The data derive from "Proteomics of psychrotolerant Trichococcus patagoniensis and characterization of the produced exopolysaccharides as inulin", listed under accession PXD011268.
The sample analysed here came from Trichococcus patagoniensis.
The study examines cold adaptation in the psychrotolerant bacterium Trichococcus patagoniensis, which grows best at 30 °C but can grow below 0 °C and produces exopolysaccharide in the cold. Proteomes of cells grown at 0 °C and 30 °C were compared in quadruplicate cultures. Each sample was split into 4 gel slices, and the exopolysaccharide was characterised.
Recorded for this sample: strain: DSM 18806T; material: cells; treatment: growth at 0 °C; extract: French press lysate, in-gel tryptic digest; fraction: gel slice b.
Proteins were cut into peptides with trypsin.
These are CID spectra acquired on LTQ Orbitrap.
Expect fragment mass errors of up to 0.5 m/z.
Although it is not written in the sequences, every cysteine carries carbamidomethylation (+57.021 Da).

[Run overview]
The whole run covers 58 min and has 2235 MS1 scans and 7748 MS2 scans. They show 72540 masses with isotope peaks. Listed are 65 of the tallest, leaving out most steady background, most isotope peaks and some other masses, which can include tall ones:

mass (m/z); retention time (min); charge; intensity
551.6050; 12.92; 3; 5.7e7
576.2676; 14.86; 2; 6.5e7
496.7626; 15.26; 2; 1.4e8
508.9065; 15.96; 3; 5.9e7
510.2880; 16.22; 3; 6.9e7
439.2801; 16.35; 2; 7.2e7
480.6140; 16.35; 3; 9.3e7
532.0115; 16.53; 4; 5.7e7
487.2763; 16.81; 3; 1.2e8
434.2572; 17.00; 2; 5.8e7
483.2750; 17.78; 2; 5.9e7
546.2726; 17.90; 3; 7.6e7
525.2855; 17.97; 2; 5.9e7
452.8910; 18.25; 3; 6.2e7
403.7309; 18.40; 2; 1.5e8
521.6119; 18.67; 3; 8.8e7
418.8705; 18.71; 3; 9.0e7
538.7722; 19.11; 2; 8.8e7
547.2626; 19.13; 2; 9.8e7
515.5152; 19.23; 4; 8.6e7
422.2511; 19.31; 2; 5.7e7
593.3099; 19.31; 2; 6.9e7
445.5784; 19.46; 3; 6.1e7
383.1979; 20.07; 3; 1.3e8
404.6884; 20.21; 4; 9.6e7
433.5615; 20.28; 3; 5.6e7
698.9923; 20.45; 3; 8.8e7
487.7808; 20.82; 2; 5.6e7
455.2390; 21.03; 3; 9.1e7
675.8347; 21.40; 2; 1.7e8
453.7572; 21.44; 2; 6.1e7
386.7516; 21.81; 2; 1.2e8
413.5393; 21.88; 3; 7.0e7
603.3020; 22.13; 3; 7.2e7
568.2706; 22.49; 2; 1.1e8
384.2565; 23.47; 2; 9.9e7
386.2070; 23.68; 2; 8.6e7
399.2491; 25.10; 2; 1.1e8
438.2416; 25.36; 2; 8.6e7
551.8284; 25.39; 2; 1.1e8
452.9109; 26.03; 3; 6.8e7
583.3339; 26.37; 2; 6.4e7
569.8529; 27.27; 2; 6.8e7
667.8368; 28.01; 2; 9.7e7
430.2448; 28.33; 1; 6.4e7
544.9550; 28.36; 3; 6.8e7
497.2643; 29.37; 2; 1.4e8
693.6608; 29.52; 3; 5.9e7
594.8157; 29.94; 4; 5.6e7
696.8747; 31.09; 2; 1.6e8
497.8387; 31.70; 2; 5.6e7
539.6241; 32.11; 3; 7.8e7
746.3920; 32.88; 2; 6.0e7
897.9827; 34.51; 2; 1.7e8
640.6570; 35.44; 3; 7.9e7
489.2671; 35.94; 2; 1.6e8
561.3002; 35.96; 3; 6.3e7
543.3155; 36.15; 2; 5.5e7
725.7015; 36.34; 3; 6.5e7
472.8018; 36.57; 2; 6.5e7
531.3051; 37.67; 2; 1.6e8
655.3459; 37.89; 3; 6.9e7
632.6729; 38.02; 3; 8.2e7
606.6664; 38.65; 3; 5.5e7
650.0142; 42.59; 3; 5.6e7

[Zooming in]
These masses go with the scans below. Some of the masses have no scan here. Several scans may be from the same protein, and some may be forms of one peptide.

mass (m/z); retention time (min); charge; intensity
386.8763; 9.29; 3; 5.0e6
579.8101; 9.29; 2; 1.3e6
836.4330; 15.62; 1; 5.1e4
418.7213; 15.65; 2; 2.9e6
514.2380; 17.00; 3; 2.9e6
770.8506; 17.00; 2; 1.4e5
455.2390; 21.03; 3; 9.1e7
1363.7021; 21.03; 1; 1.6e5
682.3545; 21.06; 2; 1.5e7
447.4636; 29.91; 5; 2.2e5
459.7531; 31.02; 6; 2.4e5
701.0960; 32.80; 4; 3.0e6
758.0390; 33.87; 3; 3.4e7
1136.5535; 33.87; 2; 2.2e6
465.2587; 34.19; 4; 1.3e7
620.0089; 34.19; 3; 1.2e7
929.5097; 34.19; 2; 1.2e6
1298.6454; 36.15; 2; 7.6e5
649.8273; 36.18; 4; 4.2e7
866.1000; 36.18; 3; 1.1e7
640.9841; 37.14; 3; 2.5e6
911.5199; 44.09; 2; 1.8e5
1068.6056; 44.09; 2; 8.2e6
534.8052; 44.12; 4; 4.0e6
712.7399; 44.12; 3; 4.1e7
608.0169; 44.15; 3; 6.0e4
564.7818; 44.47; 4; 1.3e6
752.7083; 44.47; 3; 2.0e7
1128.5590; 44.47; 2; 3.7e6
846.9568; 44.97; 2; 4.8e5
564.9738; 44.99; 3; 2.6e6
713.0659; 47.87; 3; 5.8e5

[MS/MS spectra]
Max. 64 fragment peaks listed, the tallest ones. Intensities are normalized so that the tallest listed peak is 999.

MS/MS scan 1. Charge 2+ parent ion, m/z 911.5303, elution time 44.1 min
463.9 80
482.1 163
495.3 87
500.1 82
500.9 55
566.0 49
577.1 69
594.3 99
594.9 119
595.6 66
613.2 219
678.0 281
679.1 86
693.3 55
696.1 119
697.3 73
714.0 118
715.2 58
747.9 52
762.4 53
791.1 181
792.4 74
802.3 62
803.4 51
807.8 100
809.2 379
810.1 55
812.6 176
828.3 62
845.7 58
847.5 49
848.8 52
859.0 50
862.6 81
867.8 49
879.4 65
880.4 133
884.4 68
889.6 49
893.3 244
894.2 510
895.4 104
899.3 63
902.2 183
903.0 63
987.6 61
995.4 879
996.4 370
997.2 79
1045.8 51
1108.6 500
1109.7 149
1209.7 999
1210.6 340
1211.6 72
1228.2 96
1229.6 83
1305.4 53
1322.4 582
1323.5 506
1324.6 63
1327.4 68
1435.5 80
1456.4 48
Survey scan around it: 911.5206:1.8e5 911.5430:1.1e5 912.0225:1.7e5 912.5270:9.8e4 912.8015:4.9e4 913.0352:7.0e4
Match: PTTSILTITSNVVYGKK
P(correct): 99%
Peak identities: 495.3 is y4, 594.3 is y5, 693.3 is y6, 894.2 is y8, 995.4 is y9, 1108.6 is y10, 1209.7 is y11, 1322.4 is y12, 1435.5 is y13, 812.6 is y15++, 500.1 is b5, 613.2 is b6, 714.0 is b7, 577.1 is y5-NH3, 482.1 is b5-H2O, 696.1 is b7-H2O, 809.2 is b8-H2O, 902.2 is prec-H2O++, 715.2 is b7 isotope, 810.1 is b8-H2O isotope, 895.4 is y8 isotope, 996.4 is y9 isotope, 1109.7 is y10 isotope, 1210.6 is y11 isotope, 1323.5 is y12 isotope

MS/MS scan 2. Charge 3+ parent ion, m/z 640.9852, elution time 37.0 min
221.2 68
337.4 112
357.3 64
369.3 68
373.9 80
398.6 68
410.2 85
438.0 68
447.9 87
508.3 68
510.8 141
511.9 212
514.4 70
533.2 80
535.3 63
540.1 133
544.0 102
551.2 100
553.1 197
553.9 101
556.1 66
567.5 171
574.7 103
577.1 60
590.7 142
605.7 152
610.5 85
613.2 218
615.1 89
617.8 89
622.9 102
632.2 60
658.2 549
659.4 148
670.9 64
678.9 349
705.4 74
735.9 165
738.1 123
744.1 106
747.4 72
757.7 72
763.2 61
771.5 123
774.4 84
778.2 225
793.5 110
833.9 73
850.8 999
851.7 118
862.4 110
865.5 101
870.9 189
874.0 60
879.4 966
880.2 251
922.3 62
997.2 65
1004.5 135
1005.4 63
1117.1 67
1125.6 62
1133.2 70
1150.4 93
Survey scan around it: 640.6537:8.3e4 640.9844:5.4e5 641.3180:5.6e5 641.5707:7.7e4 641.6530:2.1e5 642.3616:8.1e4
Match: YGN[Deamidated]NDDRADQIGIDLLK
P(correct): 75%
Runners-up: YGNN[Deamidated]DDRADQIGIDLLK, 20%
Peak identities for the leading candidate: 658.2 is y6, 771.5 is y7, 678.9 is y12++, 793.5 is y14++, 850.8 is y15++, 879.4 is y16++, 221.2 is b2, 511.9 is b9++, 1150.4 is b10, 632.2 is b11++

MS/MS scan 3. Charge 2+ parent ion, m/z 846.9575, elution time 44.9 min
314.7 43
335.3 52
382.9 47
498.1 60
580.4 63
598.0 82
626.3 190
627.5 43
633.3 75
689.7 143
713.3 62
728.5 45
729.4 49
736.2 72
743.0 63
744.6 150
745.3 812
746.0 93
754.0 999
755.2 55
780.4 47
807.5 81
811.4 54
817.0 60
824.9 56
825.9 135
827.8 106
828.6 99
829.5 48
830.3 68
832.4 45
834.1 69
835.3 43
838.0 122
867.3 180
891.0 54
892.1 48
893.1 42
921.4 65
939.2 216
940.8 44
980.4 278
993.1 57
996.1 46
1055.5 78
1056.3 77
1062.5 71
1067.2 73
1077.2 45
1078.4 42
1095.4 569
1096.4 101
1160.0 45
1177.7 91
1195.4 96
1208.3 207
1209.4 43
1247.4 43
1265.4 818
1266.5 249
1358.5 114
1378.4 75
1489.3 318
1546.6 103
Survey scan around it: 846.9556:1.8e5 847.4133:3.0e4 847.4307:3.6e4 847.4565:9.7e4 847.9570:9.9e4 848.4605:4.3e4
Match: ADQIGIDLLKQYMGK
P(correct): 99%
Peak identities: 498.1 is y4, 626.3 is y5, 754.0 is y6, 867.3 is y7, 980.4 is y8, 1095.4 is y9, 1208.3 is y10, 1265.4 is y11, 633.3 is y11++, 1378.4 is y12, 689.7 is y12++, 811.4 is y14++, 314.7 is b3, 598.0 is b6, 713.3 is b7, 939.2 is b9, 1067.2 is b10, 1195.4 is b11, 1358.5 is b12, 1489.3 is b13, 745.3 is b13++, 1546.6 is b14, 736.2 is y6-H2O, 1077.2 is y9-H2O, 1247.4 is y11-H2O, 921.4 is b9-H2O, 838.0 is prec-H2O++, 1096.4 is y9 isotope, 1209.4 is y10 isotope, 1266.5 is y11 isotope

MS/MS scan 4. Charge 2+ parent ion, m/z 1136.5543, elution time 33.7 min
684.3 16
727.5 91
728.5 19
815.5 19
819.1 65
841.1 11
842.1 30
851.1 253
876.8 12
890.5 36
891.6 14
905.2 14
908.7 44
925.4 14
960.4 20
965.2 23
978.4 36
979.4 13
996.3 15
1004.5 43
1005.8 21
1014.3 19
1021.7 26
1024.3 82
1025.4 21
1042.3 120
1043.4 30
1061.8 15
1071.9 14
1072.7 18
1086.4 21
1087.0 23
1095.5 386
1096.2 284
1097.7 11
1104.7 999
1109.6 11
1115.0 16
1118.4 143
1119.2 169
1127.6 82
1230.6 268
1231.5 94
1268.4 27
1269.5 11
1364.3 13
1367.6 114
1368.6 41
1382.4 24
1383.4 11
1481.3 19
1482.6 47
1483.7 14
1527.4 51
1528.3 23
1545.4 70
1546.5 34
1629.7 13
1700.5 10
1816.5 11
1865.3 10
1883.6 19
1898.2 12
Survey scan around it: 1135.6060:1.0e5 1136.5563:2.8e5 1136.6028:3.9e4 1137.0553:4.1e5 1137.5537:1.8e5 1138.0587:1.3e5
Match: ETLLDAM[Oxidation]DHPENYPQLTIR
P(correct): 99%
Peak identities: 727.5 is y6, 890.5 is y7, 1004.5 is y8, 1230.6 is y10, 1367.6 is y11, 1482.6 is y12, 851.1 is y14++, 1021.7 is y17++, 1042.3 is b9, 1268.4 is b11, 1382.4 is b12, 1545.4 is b13, 1024.3 is b9-H2O, 1127.6 is prec-H2O++, 728.5 is y6 isotope, 891.6 is y7 isotope, 1025.4 is b9-H2O isotope, 1043.4 is b9 isotope, 1231.5 is y10 isotope, 1269.5 is b11 isotope, 1368.6 is y11 isotope, 1383.4 is b12 isotope, 1483.7 is y12 isotope, 1546.5 is b13 isotope

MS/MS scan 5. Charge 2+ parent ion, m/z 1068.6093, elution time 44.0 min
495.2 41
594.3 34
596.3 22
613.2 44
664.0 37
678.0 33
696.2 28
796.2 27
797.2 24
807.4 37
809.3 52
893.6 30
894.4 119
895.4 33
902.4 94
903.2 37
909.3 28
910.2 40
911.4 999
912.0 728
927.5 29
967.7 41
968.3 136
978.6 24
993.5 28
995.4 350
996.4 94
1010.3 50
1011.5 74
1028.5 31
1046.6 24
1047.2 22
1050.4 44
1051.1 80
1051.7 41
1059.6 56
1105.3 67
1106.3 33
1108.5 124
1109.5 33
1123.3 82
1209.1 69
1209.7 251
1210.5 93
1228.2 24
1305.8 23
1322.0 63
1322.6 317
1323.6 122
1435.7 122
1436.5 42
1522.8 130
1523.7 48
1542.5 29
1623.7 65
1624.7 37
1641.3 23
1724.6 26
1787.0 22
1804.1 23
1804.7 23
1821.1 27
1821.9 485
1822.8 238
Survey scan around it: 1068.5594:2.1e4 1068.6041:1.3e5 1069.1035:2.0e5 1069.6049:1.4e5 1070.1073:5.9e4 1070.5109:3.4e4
Compared with scan 1, this peptide measures about 314.16 Da heavier. The two peak together, so the shorter may have broken off the longer in the ion source. Shared peaks include that scan's y5, y8, y9, y10, y11, y12 and y13. Shifted by that mass: scan 1's b6 to 927.5 (b9 here), b7 to 1028.5 (b10 here).
Match: NSIPTTSILTITSNVVYGKK
P(correct): 99%
Peak identities: 594.3 is y5, 807.4 is y7, 894.4 is y8, 995.4 is y9, 1108.5 is y10, 1209.7 is y11, 1322.6 is y12, 1435.7 is y13, 1522.8 is y14, 1821.9 is y17, 911.4 is y17++, 968.3 is y18++, 927.5 is b9, 1028.5 is b10, 902.4 is y17-H2O++, 796.2 is b8-H2O, 1059.6 is prec-H2O++, 895.4 is y8 isotope, 996.4 is y9 isotope, 1109.5 is y10 isotope, 1210.5 is y11 isotope, 1323.6 is y12 isotope, 1436.5 is y13 isotope, 1523.7 is y14 isotope, 1822.8 is y17 isotope

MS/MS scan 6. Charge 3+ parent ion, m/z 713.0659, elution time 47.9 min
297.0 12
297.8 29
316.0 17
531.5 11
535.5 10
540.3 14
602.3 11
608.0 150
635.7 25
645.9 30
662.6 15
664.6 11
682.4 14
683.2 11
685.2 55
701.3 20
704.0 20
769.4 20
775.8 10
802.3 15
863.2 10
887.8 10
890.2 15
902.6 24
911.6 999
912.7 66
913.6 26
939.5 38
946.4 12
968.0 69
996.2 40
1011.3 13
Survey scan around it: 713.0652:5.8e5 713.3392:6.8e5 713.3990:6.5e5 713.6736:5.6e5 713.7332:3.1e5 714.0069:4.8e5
Match: N[Deamidated]SIPTTSILTITSNVVYGKK
P(correct): 50%
Runners-up: NSIPTTSILTITSNVVYGKK as its M+1 isotope, 20%; NSIPTTSILTITSN[Deamidated]VVYGKK, 10%
Peak identities for the leading candidate: 297.8 is y5++, 911.6 is y17++, 608.0 is y17+++, 968.0 is y18++, 645.9 is y18+++, 996.2 is b19++, 902.6 is y17-H2O++, 685.2 is b7-NH3

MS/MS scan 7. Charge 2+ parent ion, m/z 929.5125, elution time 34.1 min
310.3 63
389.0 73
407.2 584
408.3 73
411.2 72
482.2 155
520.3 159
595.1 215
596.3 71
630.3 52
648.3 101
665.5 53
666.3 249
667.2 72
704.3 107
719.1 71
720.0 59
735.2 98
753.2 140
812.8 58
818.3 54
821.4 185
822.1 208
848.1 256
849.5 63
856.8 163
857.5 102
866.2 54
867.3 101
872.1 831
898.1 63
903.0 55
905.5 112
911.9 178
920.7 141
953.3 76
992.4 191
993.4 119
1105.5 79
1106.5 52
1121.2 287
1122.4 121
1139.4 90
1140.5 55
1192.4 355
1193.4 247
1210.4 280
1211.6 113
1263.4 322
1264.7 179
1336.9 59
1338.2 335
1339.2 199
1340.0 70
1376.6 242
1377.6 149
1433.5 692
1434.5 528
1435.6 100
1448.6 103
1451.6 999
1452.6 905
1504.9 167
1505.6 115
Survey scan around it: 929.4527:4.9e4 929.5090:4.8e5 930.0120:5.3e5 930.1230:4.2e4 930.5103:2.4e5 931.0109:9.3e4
Match: DTHGALASLSSVAKIPYK
P(correct): 99%
Peak identities: 407.2 is y3, 520.3 is y4, 648.3 is y5, 719.1 is y6, 818.3 is y7, 905.5 is y8, 992.4 is y9, 1105.5 is y10, 1192.4 is y11, 1263.4 is y12, 1376.6 is y13, 1504.9 is y15, 821.4 is y16++, 872.1 is y17++, 411.2 is b4, 482.2 is b5, 595.1 is b6, 666.3 is b7, 753.2 is b8, 866.2 is b9, 953.3 is b10, 1139.4 is b12, 1210.4 is b13, 1451.6 is b15, 389.0 is y3-H2O, 630.3 is y5-H2O, 735.2 is b8-H2O, 848.1 is b9-H2O, 1433.5 is b15-H2O, 920.7 is prec-H2O++, 408.3 is y3 isotope, 596.3 is b6 isotope, 667.2 is b7 isotope, 993.4 is y9 isotope, 1106.5 is y10 isotope, 1140.5 is b12 isotope, 1193.4 is y11 isotope, 1211.6 is b13 isotope, 1377.6 is y13 isotope, 1434.5 is b15-H2O isotope, 1452.6 is b15 isotope

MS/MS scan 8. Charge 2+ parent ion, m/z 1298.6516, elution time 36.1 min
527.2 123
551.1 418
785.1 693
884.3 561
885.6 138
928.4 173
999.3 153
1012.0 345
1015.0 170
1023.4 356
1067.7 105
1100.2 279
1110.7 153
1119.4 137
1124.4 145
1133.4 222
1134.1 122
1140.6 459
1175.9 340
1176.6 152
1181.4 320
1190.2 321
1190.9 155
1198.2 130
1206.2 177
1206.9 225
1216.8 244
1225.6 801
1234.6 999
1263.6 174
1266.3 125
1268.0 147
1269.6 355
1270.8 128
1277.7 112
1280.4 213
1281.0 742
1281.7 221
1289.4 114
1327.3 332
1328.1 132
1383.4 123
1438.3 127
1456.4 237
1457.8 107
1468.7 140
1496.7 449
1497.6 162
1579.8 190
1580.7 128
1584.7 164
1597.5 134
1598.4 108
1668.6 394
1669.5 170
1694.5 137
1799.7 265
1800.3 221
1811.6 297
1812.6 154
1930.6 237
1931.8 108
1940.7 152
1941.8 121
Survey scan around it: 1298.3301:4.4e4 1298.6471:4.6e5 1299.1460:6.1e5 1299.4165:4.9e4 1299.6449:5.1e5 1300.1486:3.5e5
Match: ALGREEEVQKENLTAMMDGYIAK
P(correct): 99%
Peak identities: 551.1 is y5, 928.4 is y8, 999.3 is y9, 1100.2 is y10, 1327.3 is y12, 1456.4 is y13, 1584.7 is y14, 1811.6 is y16, 1940.7 is y17, 1206.2 is y21++, 527.2 is b5, 785.1 is b7, 884.3 is b8, 1012.0 is b9, 1140.6 is b10, 1269.6 is b11, 1383.4 is b12, 1496.7 is b13, 1597.5 is b14, 1668.6 is b15, 1799.7 is b16, 1930.6 is b17, 1023.4 is b18++, 1133.4 is b20++, 1190.2 is b21++, 1225.6 is b22++, 1694.5 is y15-H2O, 1289.4 is prec-H2O++, 1270.8 is b11 isotope, 1328.1 is y12 isotope, 1497.6 is b13 isotope, 1598.4 is b14 isotope, 1669.5 is b15 isotope, 1812.6 is y16 isotope, 1931.8 is b17 isotope, 1941.8 is y17 isotope

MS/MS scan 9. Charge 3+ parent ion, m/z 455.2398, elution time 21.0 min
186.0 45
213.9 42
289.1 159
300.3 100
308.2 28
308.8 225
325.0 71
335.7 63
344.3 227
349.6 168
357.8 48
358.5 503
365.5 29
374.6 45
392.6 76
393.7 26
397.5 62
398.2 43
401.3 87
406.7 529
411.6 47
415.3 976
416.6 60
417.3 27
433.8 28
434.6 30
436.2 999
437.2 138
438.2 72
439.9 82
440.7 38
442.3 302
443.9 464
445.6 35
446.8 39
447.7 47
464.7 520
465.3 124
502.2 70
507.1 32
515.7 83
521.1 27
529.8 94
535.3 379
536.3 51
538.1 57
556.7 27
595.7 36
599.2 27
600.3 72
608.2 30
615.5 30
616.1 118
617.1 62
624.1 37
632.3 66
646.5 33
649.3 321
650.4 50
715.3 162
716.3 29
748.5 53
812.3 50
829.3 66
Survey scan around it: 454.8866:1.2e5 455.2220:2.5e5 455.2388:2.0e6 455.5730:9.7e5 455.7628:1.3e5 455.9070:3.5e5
Match: GGHHLNVNVFNR
P(correct): 99%
Peak identities: 289.1 is y2, 436.2 is y3, 535.3 is y4, 649.3 is y5, 748.5 is y6, 556.7 is y9++, 502.2 is b5, 308.8 is b6++, 715.3 is b7, 358.5 is b7++, 829.3 is b8, 415.3 is b8++, 464.7 is b9++, 632.3 is y5-NH3, 349.6 is b7-NH3++ or b7-H2O++, 437.2 is y3 isotope, 536.3 is y4 isotope, 650.4 is y5 isotope, 716.3 is b7 isotope

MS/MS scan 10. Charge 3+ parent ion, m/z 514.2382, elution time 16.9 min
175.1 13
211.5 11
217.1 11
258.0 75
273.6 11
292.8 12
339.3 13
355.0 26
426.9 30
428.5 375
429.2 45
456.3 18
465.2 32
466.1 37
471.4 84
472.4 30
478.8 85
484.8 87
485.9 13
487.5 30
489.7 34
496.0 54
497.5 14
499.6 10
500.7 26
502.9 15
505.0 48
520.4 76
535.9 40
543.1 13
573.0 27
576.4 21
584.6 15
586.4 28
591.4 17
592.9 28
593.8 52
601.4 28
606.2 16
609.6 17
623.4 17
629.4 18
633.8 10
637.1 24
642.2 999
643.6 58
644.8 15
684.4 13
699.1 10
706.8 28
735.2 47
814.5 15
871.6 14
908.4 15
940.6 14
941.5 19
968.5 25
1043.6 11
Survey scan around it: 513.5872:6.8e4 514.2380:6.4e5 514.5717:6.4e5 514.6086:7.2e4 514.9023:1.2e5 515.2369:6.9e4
Match: AGEPFAPGANPM[Dioxidation]HGR
P(correct): 85%
Peak identities: 968.5 is y9, 484.8 is y9++, 520.4 is y10++, 593.8 is y11++, 642.2 is y12++, 428.5 is y12+++, 706.8 is y13++, 471.4 is y13+++, 258.0 is b3

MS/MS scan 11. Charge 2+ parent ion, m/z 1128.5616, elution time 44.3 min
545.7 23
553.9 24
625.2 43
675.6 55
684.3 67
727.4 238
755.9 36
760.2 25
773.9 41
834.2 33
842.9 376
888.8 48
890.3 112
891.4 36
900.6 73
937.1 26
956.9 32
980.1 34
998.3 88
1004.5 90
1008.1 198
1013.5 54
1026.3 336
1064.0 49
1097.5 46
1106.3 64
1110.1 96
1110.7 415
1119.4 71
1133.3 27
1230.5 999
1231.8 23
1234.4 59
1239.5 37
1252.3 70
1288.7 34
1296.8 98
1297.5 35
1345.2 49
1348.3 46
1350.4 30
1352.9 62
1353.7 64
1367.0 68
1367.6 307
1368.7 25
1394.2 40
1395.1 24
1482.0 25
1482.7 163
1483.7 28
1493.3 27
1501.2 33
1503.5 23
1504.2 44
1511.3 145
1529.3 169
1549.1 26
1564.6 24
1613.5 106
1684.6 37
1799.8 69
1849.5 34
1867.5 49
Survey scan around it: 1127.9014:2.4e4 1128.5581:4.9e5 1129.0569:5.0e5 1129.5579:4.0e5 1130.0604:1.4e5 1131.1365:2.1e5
Relative to scan 4, the neutral mass is about 15.99 Da lighter. Recurring here: that scan's y6, y7, y8, y10, y11 and y12. Moved by the same mass, divided by the ion's charge: scan 4's b9 to 1026.3, b11 to 1252.3, b13 to 1529.3, y14++ to 842.9, y17++ to 1013.5.
Match: ETLLDAMDHPENYPQLTIR
P(correct): 99%
Peak identities: 727.4 is y6, 890.3 is y7, 1004.5 is y8, 1230.5 is y10, 1367.6 is y11, 1482.7 is y12, 1613.5 is y13, 1684.6 is y14, 842.9 is y14++, 1799.8 is y15, 956.9 is y16++, 1013.5 is y17++, 1064.0 is y18++, 1026.3 is b9, 1252.3 is b11, 1529.3 is b13, 625.2 is b6-H2O, 1008.1 is b9-H2O, 1234.4 is b11-H2O, 998.3 is a9, 1119.4 is prec-H2O++, 891.4 is y7 isotope, 1368.7 is y11 isotope, 1483.7 is y12 isotope

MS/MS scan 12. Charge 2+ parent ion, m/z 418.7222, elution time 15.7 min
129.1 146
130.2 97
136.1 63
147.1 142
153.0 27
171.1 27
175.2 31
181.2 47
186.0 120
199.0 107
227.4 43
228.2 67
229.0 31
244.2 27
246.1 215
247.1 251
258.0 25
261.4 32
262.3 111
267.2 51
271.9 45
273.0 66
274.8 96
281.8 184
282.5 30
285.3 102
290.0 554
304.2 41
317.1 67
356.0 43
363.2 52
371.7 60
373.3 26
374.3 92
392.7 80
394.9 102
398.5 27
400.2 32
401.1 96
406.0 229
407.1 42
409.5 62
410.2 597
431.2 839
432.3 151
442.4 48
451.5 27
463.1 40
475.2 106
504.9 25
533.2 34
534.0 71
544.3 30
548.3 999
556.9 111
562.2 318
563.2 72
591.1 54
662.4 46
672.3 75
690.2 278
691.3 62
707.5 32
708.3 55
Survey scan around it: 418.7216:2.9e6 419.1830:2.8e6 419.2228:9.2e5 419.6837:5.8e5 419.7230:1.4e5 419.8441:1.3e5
Match: [Gln->pyro-Glu]-QYMGKVK
P(correct): 99%
Peak identities: 147.1 is y1, 246.1 is y2, 374.3 is y3, 431.2 is y4, 562.2 is y5, 281.8 is y5++, 406.0 is b3, 463.1 is b4, 591.1 is b5, 690.2 is b6, 129.1 is y1-H2O, 708.3 is y6-NH3, 258.0 is b2-NH3, 672.3 is b6-H2O, 247.1 is a2, 136.1 is imm(Y), 407.1 is b3 isotope, 432.3 is y4 isotope, 691.3 is b6 isotope

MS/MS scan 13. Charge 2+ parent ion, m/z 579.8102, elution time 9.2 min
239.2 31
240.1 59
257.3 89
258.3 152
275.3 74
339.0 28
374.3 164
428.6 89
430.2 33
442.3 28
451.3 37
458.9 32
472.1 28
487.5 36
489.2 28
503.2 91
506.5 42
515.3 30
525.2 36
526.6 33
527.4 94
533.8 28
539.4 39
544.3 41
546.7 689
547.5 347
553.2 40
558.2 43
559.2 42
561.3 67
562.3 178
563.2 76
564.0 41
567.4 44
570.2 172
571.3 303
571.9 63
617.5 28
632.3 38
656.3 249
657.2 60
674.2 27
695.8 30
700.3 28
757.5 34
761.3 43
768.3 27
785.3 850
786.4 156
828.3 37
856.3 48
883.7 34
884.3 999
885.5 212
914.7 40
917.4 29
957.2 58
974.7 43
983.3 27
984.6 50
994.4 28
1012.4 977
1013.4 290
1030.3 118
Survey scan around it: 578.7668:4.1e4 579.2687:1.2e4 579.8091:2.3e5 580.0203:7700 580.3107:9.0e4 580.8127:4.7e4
Relative to scan 8, this peptide measures about 1437.68 Da lighter. Shared peaks include scan 8's b5, b7, b8 and b9. Shifted by that mass: scan 8's y16 to 374.3 (y3 here), y17 to 503.2 (y4 here).
Match: ALGREEEVQK
P(correct): 99%
Peak identities: 374.3 is y3, 503.2 is y4, 632.3 is y5, 761.3 is y6, 917.4 is y7, 527.4 is b5, 656.3 is b6, 785.3 is b7, 884.3 is b8, 1012.4 is b9, 768.3 is b7-NH3, 994.4 is b9-H2O, 657.2 is b6 isotope, 786.4 is b7 isotope, 885.5 is b8 isotope, 1013.4 is b9 isotope

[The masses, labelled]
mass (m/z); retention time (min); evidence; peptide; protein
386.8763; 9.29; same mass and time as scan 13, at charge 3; ALGREEEVQK; Formate acetyltransferase (A0A2T5IKY9)
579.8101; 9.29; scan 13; ALGREEEVQK; Formate acetyltransferase (A0A2T5IKY9)
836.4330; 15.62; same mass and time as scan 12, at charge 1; [Gln->pyro-Glu]-QYMGKVK; Formate acetyltransferase (A0A2T5IKY9)
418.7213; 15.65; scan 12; [Gln->pyro-Glu]-QYMGKVK; Formate acetyltransferase (A0A2T5IKY9)
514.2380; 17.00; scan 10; AGEPFAPGANPM[Dioxidation]HGR; Formate acetyltransferase (A0A2T5IKY9)
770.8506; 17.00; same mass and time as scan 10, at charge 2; AGEPFAPGANPM[Dioxidation]HGR; Formate acetyltransferase (A0A2T5IKY9)
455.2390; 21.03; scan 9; GGHHLNVNVFNR; Formate acetyltransferase (A0A2T5IKY9)
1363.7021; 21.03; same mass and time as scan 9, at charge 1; GGHHLNVNVFNR; Formate acetyltransferase (A0A2T5IKY9)
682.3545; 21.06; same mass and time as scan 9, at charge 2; GGHHLNVNVFNR; Formate acetyltransferase (A0A2T5IKY9)
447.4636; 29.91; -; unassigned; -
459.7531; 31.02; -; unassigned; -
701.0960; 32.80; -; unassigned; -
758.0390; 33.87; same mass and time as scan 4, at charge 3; ETLLDAM[Oxidation]DHPENYPQLTIR; Formate acetyltransferase (A0A2T5IKY9)
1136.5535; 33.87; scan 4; ETLLDAM[Oxidation]DHPENYPQLTIR; Formate acetyltransferase (A0A2T5IKY9)
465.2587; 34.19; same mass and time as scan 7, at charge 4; DTHGALASLSSVAKIPYK; Formate acetyltransferase (A0A2T5IKY9)
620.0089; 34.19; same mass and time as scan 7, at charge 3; DTHGALASLSSVAKIPYK; Formate acetyltransferase (A0A2T5IKY9)
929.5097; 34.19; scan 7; DTHGALASLSSVAKIPYK; Formate acetyltransferase (A0A2T5IKY9)
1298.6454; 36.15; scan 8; ALGREEEVQKENLTAMMDGYIAK; Formate acetyltransferase (A0A2T5IKY9)
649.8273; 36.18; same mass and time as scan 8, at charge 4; ALGREEEVQKENLTAMMDGYIAK; Formate acetyltransferase (A0A2T5IKY9)
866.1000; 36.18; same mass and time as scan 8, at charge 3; ALGREEEVQKENLTAMMDGYIAK; Formate acetyltransferase (A0A2T5IKY9)
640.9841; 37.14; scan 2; YGN[Deamidated]NDDRADQIGIDLLK (site uncertain); Formate acetyltransferase (A0A2T5IKY9)
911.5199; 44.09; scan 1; PTTSILTITSNVVYGKK; Formate acetyltransferase (A0A2T5IKY9)
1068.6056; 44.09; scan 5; NSIPTTSILTITSNVVYGKK; Formate acetyltransferase (A0A2T5IKY9)
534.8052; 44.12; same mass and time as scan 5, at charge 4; NSIPTTSILTITSNVVYGKK; Formate acetyltransferase (A0A2T5IKY9)
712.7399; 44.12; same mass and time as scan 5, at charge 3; NSIPTTSILTITSNVVYGKK; Formate acetyltransferase (A0A2T5IKY9)
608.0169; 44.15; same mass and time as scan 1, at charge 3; PTTSILTITSNVVYGKK; Formate acetyltransferase (A0A2T5IKY9)
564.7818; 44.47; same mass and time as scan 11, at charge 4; ETLLDAMDHPENYPQLTIR; Formate acetyltransferase (A0A2T5IKY9)
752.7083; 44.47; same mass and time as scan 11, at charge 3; ETLLDAMDHPENYPQLTIR; Formate acetyltransferase (A0A2T5IKY9)
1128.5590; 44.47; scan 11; ETLLDAMDHPENYPQLTIR; Formate acetyltransferase (A0A2T5IKY9)
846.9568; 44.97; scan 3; ADQIGIDLLKQYMGK; Formate acetyltransferase (A0A2T5IKY9)
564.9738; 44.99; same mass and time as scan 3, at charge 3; ADQIGIDLLKQYMGK; Formate acetyltransferase (A0A2T5IKY9)
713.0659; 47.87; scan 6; N[Deamidated]SIPTTSILTITSNVVYGKK (modification uncertain); Formate acetyltransferase (A0A2T5IKY9)

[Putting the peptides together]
- Scans 1, 2, 3, 4, 5, 6, 7, 8, 9, 10, 11, 12 and 13: 11 peptides of Formate acetyltransferase (C8U37_10827, A0A2T5IKY9). These scans cover residues 554-577, 584-603, 613-645 and 661-714 of its 742 residues.